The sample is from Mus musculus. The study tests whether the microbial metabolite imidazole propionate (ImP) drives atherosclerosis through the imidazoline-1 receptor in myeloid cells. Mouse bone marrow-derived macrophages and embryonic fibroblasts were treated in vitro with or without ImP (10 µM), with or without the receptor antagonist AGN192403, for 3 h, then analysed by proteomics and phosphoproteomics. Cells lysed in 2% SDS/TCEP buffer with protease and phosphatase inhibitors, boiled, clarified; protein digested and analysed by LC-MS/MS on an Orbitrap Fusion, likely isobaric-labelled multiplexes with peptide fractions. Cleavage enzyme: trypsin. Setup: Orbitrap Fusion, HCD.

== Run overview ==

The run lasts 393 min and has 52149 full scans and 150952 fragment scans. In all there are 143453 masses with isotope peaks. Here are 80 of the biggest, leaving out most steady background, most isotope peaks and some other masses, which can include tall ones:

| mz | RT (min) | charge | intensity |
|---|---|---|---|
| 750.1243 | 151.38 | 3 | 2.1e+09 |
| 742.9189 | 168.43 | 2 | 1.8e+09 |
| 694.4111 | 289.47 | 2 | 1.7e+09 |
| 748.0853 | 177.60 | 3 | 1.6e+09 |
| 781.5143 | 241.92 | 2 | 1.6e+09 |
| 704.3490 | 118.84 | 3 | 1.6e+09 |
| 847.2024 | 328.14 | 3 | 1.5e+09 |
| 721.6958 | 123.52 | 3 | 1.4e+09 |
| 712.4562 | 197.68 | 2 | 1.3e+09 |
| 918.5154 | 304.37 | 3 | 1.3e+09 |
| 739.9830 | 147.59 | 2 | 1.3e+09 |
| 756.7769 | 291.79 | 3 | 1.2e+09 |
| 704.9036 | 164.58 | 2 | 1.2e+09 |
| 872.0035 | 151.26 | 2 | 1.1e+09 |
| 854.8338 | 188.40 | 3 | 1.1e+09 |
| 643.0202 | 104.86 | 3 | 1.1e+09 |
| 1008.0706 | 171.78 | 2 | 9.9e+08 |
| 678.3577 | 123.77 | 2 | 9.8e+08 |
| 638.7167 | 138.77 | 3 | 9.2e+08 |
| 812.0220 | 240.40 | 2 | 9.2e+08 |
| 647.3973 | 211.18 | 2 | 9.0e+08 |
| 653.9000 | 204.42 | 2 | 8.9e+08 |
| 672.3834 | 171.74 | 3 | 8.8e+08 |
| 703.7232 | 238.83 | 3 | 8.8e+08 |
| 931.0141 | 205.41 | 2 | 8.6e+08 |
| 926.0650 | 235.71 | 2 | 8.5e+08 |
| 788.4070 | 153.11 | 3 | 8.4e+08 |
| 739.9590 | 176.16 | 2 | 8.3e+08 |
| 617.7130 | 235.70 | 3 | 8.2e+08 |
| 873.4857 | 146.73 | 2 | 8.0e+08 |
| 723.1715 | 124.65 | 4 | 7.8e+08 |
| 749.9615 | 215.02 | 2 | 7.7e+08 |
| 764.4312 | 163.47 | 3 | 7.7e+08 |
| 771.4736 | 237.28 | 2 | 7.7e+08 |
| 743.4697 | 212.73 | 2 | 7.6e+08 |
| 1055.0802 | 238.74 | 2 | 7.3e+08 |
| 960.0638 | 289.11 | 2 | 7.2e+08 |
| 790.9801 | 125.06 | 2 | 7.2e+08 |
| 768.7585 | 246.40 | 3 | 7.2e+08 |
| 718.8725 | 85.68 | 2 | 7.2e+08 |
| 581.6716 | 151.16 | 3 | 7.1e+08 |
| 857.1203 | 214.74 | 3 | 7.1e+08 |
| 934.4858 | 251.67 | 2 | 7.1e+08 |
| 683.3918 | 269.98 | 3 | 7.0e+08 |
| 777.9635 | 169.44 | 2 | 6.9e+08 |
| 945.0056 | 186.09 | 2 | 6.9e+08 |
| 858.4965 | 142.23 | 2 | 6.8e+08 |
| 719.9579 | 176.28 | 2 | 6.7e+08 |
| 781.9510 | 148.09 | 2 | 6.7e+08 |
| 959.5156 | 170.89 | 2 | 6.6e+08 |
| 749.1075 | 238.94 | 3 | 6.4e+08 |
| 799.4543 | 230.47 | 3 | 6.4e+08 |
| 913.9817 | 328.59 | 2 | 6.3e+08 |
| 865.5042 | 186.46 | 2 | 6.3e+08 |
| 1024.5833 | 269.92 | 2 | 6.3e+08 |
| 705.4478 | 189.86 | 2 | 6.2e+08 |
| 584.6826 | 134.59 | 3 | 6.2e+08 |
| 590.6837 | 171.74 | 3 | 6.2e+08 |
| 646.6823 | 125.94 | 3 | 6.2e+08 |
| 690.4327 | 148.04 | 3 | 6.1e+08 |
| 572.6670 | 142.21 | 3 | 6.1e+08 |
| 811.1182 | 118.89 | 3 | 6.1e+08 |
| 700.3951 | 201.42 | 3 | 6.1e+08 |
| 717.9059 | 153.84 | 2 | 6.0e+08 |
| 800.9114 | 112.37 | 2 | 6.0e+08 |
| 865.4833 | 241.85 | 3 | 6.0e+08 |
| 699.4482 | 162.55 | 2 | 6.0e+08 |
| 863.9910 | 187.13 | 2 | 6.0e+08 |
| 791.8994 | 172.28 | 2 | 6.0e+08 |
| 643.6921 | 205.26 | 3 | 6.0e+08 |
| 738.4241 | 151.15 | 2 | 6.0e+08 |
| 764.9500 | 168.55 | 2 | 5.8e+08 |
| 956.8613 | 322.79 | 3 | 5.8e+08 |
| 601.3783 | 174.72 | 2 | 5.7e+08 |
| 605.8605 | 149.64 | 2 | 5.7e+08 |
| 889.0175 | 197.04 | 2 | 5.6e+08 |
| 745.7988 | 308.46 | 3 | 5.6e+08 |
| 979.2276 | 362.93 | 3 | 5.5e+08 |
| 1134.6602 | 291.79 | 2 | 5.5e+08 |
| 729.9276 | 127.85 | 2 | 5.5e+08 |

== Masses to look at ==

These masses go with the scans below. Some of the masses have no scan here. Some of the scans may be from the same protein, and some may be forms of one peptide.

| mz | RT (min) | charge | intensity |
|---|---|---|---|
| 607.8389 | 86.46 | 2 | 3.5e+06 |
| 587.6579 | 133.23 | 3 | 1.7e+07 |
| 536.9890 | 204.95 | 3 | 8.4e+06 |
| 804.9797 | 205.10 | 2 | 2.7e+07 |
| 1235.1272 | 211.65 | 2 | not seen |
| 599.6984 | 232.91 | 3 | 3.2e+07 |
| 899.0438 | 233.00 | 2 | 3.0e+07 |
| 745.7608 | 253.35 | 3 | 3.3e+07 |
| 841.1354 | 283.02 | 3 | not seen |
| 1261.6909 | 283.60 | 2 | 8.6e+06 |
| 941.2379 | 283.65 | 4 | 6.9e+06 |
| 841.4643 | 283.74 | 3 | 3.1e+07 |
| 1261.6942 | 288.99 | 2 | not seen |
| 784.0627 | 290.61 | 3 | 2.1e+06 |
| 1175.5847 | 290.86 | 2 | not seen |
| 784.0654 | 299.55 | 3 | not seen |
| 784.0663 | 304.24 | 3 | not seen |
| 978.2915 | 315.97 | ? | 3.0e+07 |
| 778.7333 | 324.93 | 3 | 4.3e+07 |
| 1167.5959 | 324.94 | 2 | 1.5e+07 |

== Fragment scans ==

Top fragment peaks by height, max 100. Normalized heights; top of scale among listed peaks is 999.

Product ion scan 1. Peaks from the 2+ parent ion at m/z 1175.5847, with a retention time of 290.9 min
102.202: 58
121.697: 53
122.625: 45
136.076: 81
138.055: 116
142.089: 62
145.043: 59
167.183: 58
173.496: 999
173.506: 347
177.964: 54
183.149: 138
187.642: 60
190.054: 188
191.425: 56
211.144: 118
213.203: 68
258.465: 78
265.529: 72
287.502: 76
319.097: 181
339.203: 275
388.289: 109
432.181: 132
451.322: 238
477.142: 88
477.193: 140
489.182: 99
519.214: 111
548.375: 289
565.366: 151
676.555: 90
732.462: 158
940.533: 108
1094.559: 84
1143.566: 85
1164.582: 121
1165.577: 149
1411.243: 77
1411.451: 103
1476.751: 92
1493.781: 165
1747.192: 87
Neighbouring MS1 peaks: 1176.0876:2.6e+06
Possible sequences:
* [Acetyl]-M[Oxidation]ELSPLQPVNENMLMNK[TMTpro] [fairly confident]
From: DNA topoisomerase 2-alpha (Top2a, Q01320)
Assignments: 190.054 is b1 | 319.097 is b2 | 339.203 is int. PLQ | 432.181 is b3 | 451.322 is y1 | 519.214 is b4 | 565.366 is y2 | 940.533 is y5 | 1476.751 is y10-NH3 | 1493.781 is y10

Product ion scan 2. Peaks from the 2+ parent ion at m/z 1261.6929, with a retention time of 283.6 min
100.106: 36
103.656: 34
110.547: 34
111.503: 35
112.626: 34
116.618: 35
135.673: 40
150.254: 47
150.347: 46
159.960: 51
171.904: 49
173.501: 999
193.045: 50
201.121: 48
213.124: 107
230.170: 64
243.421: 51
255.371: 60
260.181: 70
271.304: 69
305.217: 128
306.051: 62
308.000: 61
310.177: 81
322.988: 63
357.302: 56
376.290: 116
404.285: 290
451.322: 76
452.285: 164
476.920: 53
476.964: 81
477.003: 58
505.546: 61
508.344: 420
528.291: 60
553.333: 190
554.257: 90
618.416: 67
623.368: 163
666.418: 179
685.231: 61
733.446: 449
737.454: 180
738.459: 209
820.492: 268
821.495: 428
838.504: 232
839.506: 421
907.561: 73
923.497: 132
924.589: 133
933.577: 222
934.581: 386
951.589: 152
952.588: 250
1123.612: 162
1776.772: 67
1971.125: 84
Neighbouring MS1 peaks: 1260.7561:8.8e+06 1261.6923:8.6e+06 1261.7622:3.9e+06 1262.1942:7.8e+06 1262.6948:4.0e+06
Possible sequences:
* [TMTpro]-VTIDPENNVISIWNN[Deamidated]GK[TMTpro] [confident]
From: DNA topoisomerase 2-alpha (Top2a, Q01320)
Assignments: 305.217 is whole tag | 376.290 is a1 | 404.285 is b1 | 451.322 is y1 | 508.344 is y2 | 554.257 is int. PENNV | 618.416 is b3 | 623.368 is y3 | 733.446 is b4 | 923.497 is y5 | 1123.612 is y7

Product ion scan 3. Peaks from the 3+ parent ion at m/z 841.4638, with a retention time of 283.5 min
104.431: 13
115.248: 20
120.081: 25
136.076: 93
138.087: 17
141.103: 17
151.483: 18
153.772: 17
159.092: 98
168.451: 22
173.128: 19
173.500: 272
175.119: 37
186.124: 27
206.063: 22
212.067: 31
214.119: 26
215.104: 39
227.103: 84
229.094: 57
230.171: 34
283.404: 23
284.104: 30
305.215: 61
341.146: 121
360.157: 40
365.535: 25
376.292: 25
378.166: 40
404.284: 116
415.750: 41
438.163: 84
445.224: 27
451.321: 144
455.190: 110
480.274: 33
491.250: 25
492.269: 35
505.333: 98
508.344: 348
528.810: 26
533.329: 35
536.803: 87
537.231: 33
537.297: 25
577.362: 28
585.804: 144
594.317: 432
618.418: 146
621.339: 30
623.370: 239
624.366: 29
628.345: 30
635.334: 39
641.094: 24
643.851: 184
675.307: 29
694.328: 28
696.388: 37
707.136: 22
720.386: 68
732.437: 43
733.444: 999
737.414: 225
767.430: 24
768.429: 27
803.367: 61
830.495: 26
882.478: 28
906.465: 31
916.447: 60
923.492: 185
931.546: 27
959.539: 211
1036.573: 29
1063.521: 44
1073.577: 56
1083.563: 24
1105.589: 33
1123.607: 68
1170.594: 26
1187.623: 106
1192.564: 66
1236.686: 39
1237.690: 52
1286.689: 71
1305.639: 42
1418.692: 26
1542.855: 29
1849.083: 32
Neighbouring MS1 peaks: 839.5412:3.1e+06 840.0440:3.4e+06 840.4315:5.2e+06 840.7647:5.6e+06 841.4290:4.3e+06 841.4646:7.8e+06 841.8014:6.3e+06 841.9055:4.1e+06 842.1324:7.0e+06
The same neutral mass as scan 2, in a different charge state and at about the same time. Shared peaks include that scan's b1, b3, b4, y1, y2, y3, y5 and y7.
Possible sequences:
* [TMTpro]-VTIDPENNVISIWNN[Deamidated]GK[TMTpro] [confident]
From: DNA topoisomerase 2-alpha (Top2a, Q01320)
Assignments: 159.092 is immonium W | 186.124 is int. NV-CO | 214.119 is int. NV | 227.103 is int. PE | 229.094 is int. NN | 305.215 is whole tag | 341.146 is int. PEN | 376.292 is a1 | 404.284 is b1 | 451.321 is y1 | 455.190 is int. PENN | 505.333 is b2 | 508.344 is y2 | 618.418 is b3 | 623.370 is y3 | 720.386 is y4-NH3 | 733.444 is b4 | 737.414 is y4 | 830.495 is b5 | 906.465 is y5-NH3 | 923.492 is y5 | 931.546 is a6 | 959.539 is b6 | 1036.573 is y6 | 1073.577 is b7 | 1105.589 is y7-H2O | 1123.607 is y7 | 1170.594 is b8-NH3 | 1187.623 is b8 | 1236.686 is y8 | 1237.690 is y8 isotope | 1286.689 is b9

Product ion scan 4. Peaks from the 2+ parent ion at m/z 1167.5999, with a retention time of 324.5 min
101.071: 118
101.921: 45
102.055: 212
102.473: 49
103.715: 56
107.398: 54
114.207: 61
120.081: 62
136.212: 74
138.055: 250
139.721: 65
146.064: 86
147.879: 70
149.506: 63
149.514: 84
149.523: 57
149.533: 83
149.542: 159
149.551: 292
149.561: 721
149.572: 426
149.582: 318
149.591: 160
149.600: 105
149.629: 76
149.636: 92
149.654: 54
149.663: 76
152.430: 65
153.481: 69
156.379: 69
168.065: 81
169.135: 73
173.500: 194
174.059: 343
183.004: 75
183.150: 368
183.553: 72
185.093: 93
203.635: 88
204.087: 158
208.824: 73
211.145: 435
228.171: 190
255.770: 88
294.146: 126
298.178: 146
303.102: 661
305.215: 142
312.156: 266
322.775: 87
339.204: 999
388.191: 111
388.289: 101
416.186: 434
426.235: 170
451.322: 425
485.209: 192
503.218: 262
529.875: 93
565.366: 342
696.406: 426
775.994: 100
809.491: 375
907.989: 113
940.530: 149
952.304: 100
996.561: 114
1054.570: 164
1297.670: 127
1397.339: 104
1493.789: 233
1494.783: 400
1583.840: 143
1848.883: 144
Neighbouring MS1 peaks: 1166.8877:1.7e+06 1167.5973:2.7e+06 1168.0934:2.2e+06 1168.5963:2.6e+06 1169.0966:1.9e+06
Relative to scan 1, the neutral mass is about 15.97 Da lighter. The peaks in common include scan 1's y1, y2, y5 and y10.
Possible sequences:
* [Acetyl]-MELSPLQPVNENMLMNK[TMTpro] [confident]
From: DNA topoisomerase 2-alpha (Top2a, Q01320)
Assignments: 101.071 is immonium Q | 102.055 is immonium E | 146.064 is a1 | 174.059 is b1 | 298.178 is int. LSP | 303.102 is b2 | 305.215 is whole tag | 339.204 is int. PLQ | 388.191 is a3 | 416.186 is b3 | 426.235 is int. SPLQ | 451.322 is y1 | 485.209 is b4-H2O | 503.218 is b4 | 565.366 is y2 | 696.406 is y3 | 809.491 is y4 | 907.989 is y13-NH3 2+ | 940.530 is y5 | 1054.570 is y6 | 1297.670 is y8 | 1493.789 is y10 | 1494.783 is y10 isotope

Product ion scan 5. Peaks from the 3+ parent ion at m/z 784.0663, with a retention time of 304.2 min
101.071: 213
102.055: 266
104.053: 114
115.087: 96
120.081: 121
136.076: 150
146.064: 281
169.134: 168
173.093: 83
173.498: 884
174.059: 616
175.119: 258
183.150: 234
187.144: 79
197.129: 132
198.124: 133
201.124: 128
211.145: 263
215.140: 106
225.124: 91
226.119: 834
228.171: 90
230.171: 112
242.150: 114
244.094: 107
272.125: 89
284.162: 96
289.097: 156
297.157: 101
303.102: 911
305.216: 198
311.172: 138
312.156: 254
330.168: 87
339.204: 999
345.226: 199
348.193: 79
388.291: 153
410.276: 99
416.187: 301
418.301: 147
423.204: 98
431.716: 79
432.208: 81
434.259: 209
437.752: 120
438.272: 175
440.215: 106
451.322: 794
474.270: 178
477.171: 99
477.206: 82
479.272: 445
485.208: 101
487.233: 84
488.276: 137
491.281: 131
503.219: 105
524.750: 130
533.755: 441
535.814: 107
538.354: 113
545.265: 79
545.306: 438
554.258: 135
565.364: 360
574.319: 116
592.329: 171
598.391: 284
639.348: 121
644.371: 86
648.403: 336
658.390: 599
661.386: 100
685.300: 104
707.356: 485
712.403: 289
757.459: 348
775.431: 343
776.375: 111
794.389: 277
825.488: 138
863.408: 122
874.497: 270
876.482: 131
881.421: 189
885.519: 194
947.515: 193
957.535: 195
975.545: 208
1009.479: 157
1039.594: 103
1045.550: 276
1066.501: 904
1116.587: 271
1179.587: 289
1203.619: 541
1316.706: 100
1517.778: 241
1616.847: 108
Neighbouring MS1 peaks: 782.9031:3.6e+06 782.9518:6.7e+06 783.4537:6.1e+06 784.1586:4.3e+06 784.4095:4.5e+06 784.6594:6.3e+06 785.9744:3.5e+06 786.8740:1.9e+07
Against scan 4, this peptide measures about 15.99 Da heavier. Recurring here: that scan's b1, b2, b3, b4, y1 and y2. Moved by the same mass: that scan's y3 to 712.403, y4 to 825.488.
Possible sequences:
* [Acetyl]-MELSPLQPVNENMLM[Oxidation]NK[TMTpro] [confident]
From: DNA topoisomerase 2-alpha (Top2a, Q01320)
Assignments: 101.071 is immonium Q | 102.055 is immonium E | 104.053 is immonium M | 146.064 is a1 | 174.059 is b1 | 303.102 is b2 | 305.216 is whole tag | 348.193 is y3-NH3 2+ | 416.187 is b3 | 451.322 is y1 | 485.208 is b4-H2O | 503.219 is b4 | 565.364 is y2 | 648.403 is y3-CH4SO | 712.403 is y3 | 825.488 is y4

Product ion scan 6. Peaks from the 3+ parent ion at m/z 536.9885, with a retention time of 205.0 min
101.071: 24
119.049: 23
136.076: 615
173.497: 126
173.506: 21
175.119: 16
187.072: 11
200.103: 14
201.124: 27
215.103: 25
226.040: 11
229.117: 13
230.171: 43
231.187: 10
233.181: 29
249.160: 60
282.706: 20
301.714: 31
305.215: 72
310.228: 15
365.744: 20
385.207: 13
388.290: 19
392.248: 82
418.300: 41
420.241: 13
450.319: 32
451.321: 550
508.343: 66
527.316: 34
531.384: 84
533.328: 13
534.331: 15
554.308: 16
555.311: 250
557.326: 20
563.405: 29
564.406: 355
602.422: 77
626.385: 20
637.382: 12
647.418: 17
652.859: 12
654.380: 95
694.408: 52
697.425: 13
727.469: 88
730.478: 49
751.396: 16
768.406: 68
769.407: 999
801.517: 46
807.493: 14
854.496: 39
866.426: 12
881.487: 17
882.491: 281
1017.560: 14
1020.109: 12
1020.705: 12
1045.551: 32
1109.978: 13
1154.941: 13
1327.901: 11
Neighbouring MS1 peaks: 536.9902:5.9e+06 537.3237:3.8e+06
Possible sequences:
* [TMTpro]-SYVDLYLK[TMTpro] [confident]
From: DNA topoisomerase 2-alpha (Top2a, Q01320)
Assignments: 136.076 is immonium Y | 201.124 is int. DL-CO | 215.103 is int. VD | 229.117 is int. DL | 282.706 is y2 2+ | 305.215 is whole tag | 392.248 is b1 | 451.321 is y1 | 527.316 is a2 | 555.311 is b2 | 564.406 is y2 | 626.385 is a3 | 654.380 is b3 | 727.469 is y3 | 751.396 is b4-H2O | 769.407 is b4 | 854.496 is a5 | 882.491 is b5 | 1017.560 is a6 | 1045.551 is b6

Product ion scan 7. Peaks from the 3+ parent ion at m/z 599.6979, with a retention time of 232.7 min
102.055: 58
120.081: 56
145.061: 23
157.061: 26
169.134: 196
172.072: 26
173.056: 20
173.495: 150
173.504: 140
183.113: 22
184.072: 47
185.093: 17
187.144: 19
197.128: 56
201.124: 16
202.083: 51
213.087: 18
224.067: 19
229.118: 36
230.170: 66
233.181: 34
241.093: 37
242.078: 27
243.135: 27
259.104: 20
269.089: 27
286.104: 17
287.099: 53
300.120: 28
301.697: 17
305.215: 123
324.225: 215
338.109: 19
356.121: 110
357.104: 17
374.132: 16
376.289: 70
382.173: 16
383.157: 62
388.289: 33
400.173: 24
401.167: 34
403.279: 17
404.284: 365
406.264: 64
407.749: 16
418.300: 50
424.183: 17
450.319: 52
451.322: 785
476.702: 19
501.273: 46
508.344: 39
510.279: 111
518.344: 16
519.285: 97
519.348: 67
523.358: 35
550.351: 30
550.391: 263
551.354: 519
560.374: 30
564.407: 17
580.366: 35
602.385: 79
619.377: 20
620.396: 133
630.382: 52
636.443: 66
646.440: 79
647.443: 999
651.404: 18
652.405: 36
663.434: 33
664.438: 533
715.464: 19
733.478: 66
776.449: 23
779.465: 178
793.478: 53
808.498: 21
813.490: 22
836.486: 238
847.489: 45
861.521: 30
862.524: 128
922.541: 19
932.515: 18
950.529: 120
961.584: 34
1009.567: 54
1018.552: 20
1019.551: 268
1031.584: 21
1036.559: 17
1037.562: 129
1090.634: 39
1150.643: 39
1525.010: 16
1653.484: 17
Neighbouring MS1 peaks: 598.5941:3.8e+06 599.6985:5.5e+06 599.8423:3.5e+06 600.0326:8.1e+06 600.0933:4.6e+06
Possible sequences:
* [TMTpro]-VFLN[Deamidated]GNSLPVK[TMTpro] [confident]
From: DNA topoisomerase 2-alpha (Top2a, Q01320)
Assignments: 120.081 is immonium F | 145.061 is int. N[Deamidated]G-CO | 169.134 is int. PV-CO | 172.072 is int. GN | 173.056 is int. N[Deamidated]G | 183.113 is int. SL-H2O | 184.072 is int. NS-H2O | 197.128 is int. PV | 201.124 is int. SL | 202.083 is int. NS | 229.118 is int. LN[Deamidated] | 241.093 is int. GNS-H2O | 259.104 is int. GNS | 287.099 is int. N[Deamidated]GN | 305.215 is whole tag | 324.225 is y3 2+ | 374.132 is int. N[Deamidated]GNS | 376.289 is a1 | 404.284 is b1 | 451.322 is y1 | 523.358 is a2 | 550.391 is y2 | 551.354 is b2 | 636.443 is a3 | 647.443 is y3 | 664.438 is b3 | 779.465 is b4 | 836.486 is b5 | 922.541 is a6 | 932.515 is b6-H2O | 950.529 is b6 | 1009.567 is a7 | 1019.551 is b7-H2O | 1037.562 is b7 | 1150.643 is b8

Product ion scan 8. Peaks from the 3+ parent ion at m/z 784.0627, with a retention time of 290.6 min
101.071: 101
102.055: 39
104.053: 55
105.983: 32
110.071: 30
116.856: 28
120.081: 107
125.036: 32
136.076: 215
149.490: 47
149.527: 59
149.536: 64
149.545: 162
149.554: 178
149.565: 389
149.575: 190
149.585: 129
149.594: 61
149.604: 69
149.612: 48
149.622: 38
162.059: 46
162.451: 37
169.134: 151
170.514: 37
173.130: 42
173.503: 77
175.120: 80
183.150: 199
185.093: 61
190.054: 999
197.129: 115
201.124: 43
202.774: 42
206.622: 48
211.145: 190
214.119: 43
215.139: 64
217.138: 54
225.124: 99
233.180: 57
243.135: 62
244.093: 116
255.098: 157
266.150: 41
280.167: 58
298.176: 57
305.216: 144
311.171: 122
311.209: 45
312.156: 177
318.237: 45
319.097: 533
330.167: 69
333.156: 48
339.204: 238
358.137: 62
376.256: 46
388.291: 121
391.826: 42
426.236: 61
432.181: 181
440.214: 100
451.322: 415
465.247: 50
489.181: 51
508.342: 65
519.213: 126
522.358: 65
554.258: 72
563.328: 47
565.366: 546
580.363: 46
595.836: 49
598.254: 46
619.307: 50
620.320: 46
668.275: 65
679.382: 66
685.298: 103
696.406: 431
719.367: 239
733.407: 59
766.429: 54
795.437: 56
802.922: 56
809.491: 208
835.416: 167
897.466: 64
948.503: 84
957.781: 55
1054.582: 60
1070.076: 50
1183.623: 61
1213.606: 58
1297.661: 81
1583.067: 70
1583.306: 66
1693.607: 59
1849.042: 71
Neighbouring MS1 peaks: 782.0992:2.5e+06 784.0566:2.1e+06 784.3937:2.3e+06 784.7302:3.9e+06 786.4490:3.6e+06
Same neutral mass as scan 1, at another charge and at about the same time. Shared peaks include scan 1's b1, b2, b3, b4, y1 and y2.
Possible sequences:
* [Acetyl]-M[Oxidation]ELSPLQPVNENMLMNK[TMTpro] [confident]
From: DNA topoisomerase 2-alpha (Top2a, Q01320)
Assignments: 101.071 is immonium Q | 102.055 is immonium E | 104.053 is immonium M | 162.059 is a1 | 190.054 is b1 | 255.098 is b2-CH4SO | 280.167 is int. LSP-H2O | 298.176 is int. LSP | 305.216 is whole tag | 311.171 is int. PVN | 312.156 is int. ELS-H2O | 319.097 is b2 | 330.167 is int. ELS | 339.204 is int. PLQ | 358.137 is int. NEN | 426.236 is int. SPLQ | 432.181 is b3 | 440.214 is int. PVNE | 451.322 is y1 | 489.181 is int. NENM | 519.213 is b4 | 554.258 is int. PVNEN | 565.366 is y2 | 598.254 is b5-H2O | 679.382 is y3-NH3 | 685.298 is int. PVNENM | 696.406 is y3 | 809.491 is y4 | 1054.582 is y6 | 1183.623 is y7 | 1297.661 is y8

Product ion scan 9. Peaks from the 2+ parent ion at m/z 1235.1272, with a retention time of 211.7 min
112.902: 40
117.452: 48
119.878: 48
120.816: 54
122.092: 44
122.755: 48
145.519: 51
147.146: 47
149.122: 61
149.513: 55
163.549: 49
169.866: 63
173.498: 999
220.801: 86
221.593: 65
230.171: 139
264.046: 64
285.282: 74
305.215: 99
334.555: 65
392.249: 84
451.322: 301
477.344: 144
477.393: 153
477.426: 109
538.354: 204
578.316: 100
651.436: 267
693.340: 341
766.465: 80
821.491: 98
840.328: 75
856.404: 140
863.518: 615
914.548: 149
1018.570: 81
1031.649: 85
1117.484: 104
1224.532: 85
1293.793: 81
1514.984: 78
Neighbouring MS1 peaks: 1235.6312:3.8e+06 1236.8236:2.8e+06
Possible sequences:
* [TMTpro]-SGEDYTC[Carbamidomethyl]ITFQPDLSK[TMTpro] [confident]
From: DNA topoisomerase 2-alpha (Top2a, Q01320)
Assignments: 305.215 is whole tag | 392.249 is b1 | 451.322 is y1 | 538.354 is y2 | 578.316 is b3 | 651.436 is y3 | 693.340 is b4 | 766.465 is y4 | 856.404 is b5 | 863.518 is y5 | 1117.484 is b7

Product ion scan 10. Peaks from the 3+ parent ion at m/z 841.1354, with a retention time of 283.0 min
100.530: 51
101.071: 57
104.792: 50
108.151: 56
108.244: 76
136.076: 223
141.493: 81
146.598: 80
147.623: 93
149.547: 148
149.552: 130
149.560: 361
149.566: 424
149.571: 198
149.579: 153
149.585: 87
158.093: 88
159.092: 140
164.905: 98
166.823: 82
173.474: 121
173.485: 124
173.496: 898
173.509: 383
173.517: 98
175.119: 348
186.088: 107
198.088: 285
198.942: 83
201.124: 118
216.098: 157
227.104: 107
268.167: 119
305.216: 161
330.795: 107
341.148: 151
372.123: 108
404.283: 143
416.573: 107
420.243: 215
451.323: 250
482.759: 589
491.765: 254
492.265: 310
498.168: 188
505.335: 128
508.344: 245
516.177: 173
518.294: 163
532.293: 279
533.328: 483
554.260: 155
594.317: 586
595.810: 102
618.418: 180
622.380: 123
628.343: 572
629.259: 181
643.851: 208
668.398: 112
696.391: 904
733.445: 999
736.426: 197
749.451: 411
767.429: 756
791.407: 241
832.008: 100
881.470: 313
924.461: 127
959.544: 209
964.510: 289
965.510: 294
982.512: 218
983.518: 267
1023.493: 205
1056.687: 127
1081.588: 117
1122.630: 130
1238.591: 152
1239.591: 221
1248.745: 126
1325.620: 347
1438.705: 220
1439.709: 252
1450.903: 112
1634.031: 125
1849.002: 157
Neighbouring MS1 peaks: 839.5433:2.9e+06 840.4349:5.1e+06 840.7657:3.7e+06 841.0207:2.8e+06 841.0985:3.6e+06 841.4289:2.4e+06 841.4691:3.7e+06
Against scan 3, the neutral mass is about 0.99 Da lighter. The peaks in common include scan 3's b1, b2, b3, b4, b6, y1 and y2. Moved by the same mass: scan 3's y4 to 736.426, y7 to 1122.630.
Possible sequences:
* [TMTpro]-VTIDPENNVISIWNNGK[TMTpro] [fairly confident]
From: DNA topoisomerase 2-alpha (Top2a, Q01320)
Assignments: 159.092 is immonium W | 305.216 is whole tag | 404.283 is b1 | 451.323 is y1 | 505.335 is b2 | 508.344 is y2 | 618.418 is b3 | 733.445 is b4 | 736.426 is y4 | 959.544 is b6 | 1122.630 is y7
Further peaks fit a co-eluting peptide: [TMTpro]-DLYANTVLSGGTTMYPGIADR (3+), giving 175.119 is y1 | 533.328 is b2 | 628.343 is y6 | 696.391 is b3 | 767.429 is b4 | 791.407 is y7 | 881.470 is b5 | 1023.493 is y9 | 1081.588 is b7 | 1238.591 is y12 | 1325.620 is y13 | 1438.705 is y14

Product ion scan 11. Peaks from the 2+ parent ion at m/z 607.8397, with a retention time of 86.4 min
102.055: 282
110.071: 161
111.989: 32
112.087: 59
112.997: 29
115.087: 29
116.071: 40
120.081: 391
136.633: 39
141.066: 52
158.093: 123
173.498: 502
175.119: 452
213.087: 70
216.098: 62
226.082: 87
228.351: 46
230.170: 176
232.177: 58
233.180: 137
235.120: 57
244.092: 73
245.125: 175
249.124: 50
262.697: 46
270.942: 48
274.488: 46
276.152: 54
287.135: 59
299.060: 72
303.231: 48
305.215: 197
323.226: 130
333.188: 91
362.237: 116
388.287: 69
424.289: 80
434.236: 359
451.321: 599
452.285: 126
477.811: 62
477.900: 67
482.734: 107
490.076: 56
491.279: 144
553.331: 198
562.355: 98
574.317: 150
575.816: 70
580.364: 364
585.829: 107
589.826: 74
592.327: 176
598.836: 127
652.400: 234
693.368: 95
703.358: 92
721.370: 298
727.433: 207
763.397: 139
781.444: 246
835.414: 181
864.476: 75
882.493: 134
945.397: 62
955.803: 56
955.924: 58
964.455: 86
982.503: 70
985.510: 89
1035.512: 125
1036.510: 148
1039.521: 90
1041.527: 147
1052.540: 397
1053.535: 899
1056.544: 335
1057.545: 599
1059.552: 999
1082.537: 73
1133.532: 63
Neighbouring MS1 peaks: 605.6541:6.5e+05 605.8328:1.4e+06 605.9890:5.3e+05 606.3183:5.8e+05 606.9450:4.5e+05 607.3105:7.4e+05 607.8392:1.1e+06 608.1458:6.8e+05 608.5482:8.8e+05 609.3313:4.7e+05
Possible sequences:
* [TMTpro]-FTVETASR [confident]
From: DNA topoisomerase 2-alpha (Top2a, Q01320)
Assignments: 102.055 is immonium E | 112.087 is immonium R-NH3 | 120.081 is immonium F | 158.093 is y1-NH3 | 175.119 is y1 | 245.125 is y2-NH3 | 305.215 is whole tag | 333.188 is y3 | 424.289 is a1 | 434.236 is y4 | 452.285 is b1 | 553.331 is b2 | 598.836 is p-H2O 2+ | 652.400 is b3 | 763.397 is y7 | 781.444 is b4 | 864.476 is b5-H2O | 882.493 is b5

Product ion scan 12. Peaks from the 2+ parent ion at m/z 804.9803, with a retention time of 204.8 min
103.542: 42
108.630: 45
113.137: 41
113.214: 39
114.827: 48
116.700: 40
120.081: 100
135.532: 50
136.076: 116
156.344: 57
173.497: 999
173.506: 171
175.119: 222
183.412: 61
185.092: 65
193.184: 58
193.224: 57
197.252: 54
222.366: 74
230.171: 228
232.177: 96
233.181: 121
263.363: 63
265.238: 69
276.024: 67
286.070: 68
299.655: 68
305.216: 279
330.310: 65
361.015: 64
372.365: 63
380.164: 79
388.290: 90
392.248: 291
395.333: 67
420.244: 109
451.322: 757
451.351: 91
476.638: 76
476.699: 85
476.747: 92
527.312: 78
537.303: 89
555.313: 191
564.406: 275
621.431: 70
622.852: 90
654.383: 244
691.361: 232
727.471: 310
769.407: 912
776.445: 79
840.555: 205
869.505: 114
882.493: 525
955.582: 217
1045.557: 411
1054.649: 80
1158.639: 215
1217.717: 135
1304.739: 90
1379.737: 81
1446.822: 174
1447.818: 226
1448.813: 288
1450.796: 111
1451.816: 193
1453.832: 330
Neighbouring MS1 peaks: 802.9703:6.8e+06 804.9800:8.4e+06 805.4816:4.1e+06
The same neutral mass as scan 6, in a different charge state and at about the same time. Recurring here: that scan's b2, b3, b4, b5, b6, y1, y2 and y3.
Possible sequences:
* [TMTpro]-SYVDLYLK[TMTpro] [confident]
From: DNA topoisomerase 2-alpha (Top2a, Q01320)
Assignments: 136.076 is immonium Y | 305.216 is whole tag | 392.248 is b1 | 451.322 is y1 | 527.312 is a2 | 537.303 is b2-H2O | 555.313 is b2 | 564.406 is y2 | 654.383 is b3 | 727.471 is y3 | 769.407 is b4 | 840.555 is y4 | 882.493 is b5 | 955.582 is y5 | 1045.557 is b6 | 1054.649 is y6 | 1158.639 is b7 | 1217.717 is y7

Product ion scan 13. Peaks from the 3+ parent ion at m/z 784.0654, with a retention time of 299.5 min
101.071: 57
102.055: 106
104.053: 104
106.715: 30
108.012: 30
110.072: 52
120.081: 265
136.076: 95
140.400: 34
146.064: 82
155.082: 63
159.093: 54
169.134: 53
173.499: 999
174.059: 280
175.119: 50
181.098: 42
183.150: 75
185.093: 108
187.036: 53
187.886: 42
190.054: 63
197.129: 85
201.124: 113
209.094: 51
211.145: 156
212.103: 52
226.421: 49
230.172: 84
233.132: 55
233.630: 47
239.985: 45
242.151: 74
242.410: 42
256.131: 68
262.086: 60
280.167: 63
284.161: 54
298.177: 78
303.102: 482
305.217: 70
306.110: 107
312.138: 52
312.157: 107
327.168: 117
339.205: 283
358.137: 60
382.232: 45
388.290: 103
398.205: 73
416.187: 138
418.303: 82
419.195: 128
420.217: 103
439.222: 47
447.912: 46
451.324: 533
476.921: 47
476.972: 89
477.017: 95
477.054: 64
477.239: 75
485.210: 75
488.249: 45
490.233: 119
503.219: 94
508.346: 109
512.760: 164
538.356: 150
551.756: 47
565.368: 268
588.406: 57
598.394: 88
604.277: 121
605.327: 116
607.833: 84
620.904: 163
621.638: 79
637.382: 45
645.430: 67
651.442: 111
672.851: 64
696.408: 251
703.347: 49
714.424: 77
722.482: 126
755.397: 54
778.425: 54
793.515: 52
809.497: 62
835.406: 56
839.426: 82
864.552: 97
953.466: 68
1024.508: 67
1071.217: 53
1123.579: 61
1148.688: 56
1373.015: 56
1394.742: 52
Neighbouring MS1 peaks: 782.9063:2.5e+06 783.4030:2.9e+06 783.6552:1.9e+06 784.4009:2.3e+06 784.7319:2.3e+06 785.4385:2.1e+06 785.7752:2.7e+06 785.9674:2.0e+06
Same precursor as scan 5, but 5 min earlier. A modification may sit on another residue here, which would move the fragments between the two sites. Shared peaks include scan 5's b1, b2, b3, b4, y1 and y2.
Possible sequences:
* [Acetyl]-MELSPLQPVNENM[Oxidation]LMNK[TMTpro] [confident]
From: DNA topoisomerase 2-alpha (Top2a, Q01320)
Assignments: 101.071 is immonium Q | 102.055 is immonium E | 104.053 is immonium M | 146.064 is a1 | 174.059 is b1 | 280.167 is int. LSP-H2O | 298.177 is int. LSP | 303.102 is b2 | 305.217 is whole tag | 339.205 is int. PLQ | 358.137 is int. NEN | 416.187 is b3 | 451.324 is y1 | 485.210 is b4-H2O | 503.219 is b4 | 565.368 is y2 | 696.408 is y3 | 755.397 is y10 2+ | 809.497 is y4

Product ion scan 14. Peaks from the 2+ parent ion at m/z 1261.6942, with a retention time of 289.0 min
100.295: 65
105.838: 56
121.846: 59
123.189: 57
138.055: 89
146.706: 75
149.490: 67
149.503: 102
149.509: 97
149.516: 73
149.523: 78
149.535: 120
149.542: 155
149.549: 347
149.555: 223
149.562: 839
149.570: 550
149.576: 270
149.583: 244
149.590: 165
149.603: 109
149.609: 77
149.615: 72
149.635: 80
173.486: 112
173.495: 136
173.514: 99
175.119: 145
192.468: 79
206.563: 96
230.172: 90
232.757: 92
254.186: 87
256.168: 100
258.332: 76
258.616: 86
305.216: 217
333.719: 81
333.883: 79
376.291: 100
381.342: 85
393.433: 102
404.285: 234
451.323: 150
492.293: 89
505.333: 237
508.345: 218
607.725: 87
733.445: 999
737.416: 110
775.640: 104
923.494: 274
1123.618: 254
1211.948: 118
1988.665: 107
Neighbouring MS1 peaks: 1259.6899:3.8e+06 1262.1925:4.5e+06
Same precursor as scan 2, but 5 min later. Shared peaks include scan 2's b1, b4, y1, y2, y5 and y7.
Possible sequences:
* [TMTpro]-VTIDPENNVISIWNN[Deamidated]GK[TMTpro] [fairly confident]
* [TMTpro]-VTIDPENNVISIWN[Deamidated]NGK[TMTpro] [doubtful]
These differ only in where the modification sits.
From: DNA topoisomerase 2-alpha (Top2a, Q01320)
Assignments (top candidate): 305.216 is whole tag | 376.291 is a1 | 404.285 is b1 | 451.323 is y1 | 505.333 is b2 | 508.345 is y2 | 733.445 is b4 | 737.416 is y4 | 923.494 is y5 | 1123.618 is y7

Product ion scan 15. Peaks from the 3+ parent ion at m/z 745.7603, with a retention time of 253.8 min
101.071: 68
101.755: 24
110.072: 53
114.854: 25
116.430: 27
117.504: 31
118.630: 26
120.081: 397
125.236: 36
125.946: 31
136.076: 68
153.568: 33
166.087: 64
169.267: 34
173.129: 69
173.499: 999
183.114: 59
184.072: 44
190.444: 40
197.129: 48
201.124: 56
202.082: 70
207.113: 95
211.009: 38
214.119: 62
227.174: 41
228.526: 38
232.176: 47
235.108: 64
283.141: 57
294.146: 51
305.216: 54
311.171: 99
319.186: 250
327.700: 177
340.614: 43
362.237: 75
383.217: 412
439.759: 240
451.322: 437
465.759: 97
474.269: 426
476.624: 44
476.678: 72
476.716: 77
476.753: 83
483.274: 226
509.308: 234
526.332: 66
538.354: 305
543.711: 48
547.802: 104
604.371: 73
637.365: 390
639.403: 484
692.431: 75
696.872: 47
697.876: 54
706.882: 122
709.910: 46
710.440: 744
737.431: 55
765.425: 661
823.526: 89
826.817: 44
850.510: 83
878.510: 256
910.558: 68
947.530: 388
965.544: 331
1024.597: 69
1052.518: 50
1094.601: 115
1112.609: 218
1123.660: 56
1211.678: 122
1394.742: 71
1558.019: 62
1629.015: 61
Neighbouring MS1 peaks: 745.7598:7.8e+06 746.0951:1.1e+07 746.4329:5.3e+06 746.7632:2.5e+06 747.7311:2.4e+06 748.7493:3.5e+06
Possible sequences:
* [TMTpro]-GFQQISFVNSIATSK[TMTpro] [confident]
From: DNA topoisomerase 2-alpha (Top2a, Q01320)
Assignments: 101.071 is immonium Q | 120.081 is immonium F | 173.129 is int. IS-CO | 183.114 is int. IS-H2O | 184.072 is int. NS-H2O | 201.124 is int. IS | 202.082 is int. NS | 207.113 is int. SF-CO | 214.119 is int. VN | 235.108 is int. SF | 305.216 is whole tag | 362.237 is b1 | 451.322 is y1 | 509.308 is b2 | 538.354 is y2 | 637.365 is b3 | 639.403 is y3 | 692.431 is y4-H2O | 710.440 is y4 | 737.431 is a4 | 765.425 is b4 | 823.526 is y5 | 850.510 is a5 | 878.510 is b5 | 910.558 is y6 | 947.530 is b6-H2O | 965.544 is b6 | 1024.597 is y7 | 1094.601 is b7-H2O | 1112.609 is b7 | 1123.660 is y8 | 1211.678 is b8 | 1394.742 is b10-H2O

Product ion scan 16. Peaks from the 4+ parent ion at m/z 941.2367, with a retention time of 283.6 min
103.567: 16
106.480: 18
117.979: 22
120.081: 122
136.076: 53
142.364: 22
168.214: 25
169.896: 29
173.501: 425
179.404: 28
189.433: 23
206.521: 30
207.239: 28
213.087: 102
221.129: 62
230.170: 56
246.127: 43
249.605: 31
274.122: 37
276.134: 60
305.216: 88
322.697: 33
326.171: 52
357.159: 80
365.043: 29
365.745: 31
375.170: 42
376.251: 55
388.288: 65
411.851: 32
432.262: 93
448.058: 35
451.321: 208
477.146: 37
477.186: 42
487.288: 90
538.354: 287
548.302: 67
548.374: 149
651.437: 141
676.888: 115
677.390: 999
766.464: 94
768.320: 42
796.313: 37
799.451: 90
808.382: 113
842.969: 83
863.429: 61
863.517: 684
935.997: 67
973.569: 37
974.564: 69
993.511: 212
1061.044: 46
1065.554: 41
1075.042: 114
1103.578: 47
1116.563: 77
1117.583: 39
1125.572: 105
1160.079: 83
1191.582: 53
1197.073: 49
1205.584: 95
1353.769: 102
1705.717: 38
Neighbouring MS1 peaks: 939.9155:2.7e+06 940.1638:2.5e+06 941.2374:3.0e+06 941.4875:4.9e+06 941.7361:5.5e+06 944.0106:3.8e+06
Relative to scan 9, the neutral mass is about 1292.68 Da heavier. The peaks in common include scan 9's y1, y2, y3, y4 and y5.
Possible sequences:
* [TMTpro]-AGDMELK[TMTpro]PFSGEDYTC[Carbamidomethyl]ITFQPDLSK[TMTpro] [confident]
From: DNA topoisomerase 2-alpha (Top2a, Q01320)
Assignments: 120.081 is immonium F | 136.076 is immonium Y | 213.087 is int. PD | 246.127 is int. C[Carbamidomethyl]I-CO | 274.122 is int. C[Carbamidomethyl]I | 276.134 is int. FQ | 305.216 is whole tag | 326.171 is int. PDL | 357.159 is int. TC[Carbamidomethyl]I-H2O | 375.170 is int. TC[Carbamidomethyl]I | 376.251 is b1 | 432.262 is y5 2+ | 451.321 is y1 | 487.288 is y6-H2O 2+ | 538.354 is y2 | 548.302 is b3 | 651.437 is y3 | 676.888 is y9 2+ | 677.390 is b7 2+ | 766.464 is y4 | 799.451 is b9 2+ | 808.382 is b5 | 842.969 is b10 2+ | 863.517 is y5 | 935.997 is b12 2+ | 973.569 is y6-H2O | 993.511 is b13 2+ | 1075.042 is b14 2+ | 1116.563 is b15-H2O 2+ | 1125.572 is b15 2+ | 1197.073 is b16-NH3 2+ | 1205.584 is b16 2+ | 1353.769 is b7

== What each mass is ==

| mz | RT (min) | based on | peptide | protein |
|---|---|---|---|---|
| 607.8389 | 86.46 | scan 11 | [TMTpro]-FTVETASR | Top2a |
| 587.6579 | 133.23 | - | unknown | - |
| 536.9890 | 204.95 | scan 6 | [TMTpro]-SYVDLYLK[TMTpro] | Top2a |
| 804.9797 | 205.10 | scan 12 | [TMTpro]-SYVDLYLK[TMTpro] | Top2a |
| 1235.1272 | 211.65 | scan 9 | [TMTpro]-SGEDYTC[Carbamidomethyl]ITFQPDLSK[TMTpro] | Top2a |
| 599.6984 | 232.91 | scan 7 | [TMTpro]-VFLN[Deamidated]GNSLPVK[TMTpro] | Top2a |
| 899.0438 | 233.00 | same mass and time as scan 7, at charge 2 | [TMTpro]-VFLN[Deamidated]GNSLPVK[TMTpro] | Top2a |
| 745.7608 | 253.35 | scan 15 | [TMTpro]-GFQQISFVNSIATSK[TMTpro] | Top2a |
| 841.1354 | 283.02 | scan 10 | [TMTpro]-VTIDPENNVISIWNNGK[TMTpro] | Top2a |
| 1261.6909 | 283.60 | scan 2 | [TMTpro]-VTIDPENNVISIWNN[Deamidated]GK[TMTpro] | Top2a |
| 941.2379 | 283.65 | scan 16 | [TMTpro]-AGDMELK[TMTpro]PFSGEDYTC[Carbamidomethyl]ITFQPDLSK[TMTpro] | Top2a |
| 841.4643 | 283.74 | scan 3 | [TMTpro]-VTIDPENNVISIWNN[Deamidated]GK[TMTpro] | Top2a |
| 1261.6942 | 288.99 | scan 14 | [TMTpro]-VTIDPENNVISIWNN[Deamidated]GK[TMTpro] (site uncertain) | Top2a |
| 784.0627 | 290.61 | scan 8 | [Acetyl]-M[Oxidation]ELSPLQPVNENMLMNK[TMTpro] | Top2a |
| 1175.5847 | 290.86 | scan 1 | [Acetyl]-M[Oxidation]ELSPLQPVNENMLMNK[TMTpro] | Top2a |
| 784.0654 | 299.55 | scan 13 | [Acetyl]-MELSPLQPVNENM[Oxidation]LMNK[TMTpro] | Top2a |
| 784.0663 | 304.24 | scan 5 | [Acetyl]-MELSPLQPVNENMLM[Oxidation]NK[TMTpro] | Top2a |
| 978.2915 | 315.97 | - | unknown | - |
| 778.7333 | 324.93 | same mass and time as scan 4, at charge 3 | [Acetyl]-MELSPLQPVNENMLMNK[TMTpro] | Top2a |
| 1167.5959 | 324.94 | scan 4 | [Acetyl]-MELSPLQPVNENMLMNK[TMTpro] | Top2a |

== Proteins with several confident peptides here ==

- Scans 1, 2, 3, 4, 5, 6, 7, 8, 9, 10, 11, 12, 13, 14, 15 and 16: 8 peptides of DNA topoisomerase 2-alpha (Top2a, Q01320). These scans cover residues 1-17, 106-122, 176-183, 200-224, 254-264, 268-275 and 306-320 of its 1528 residues.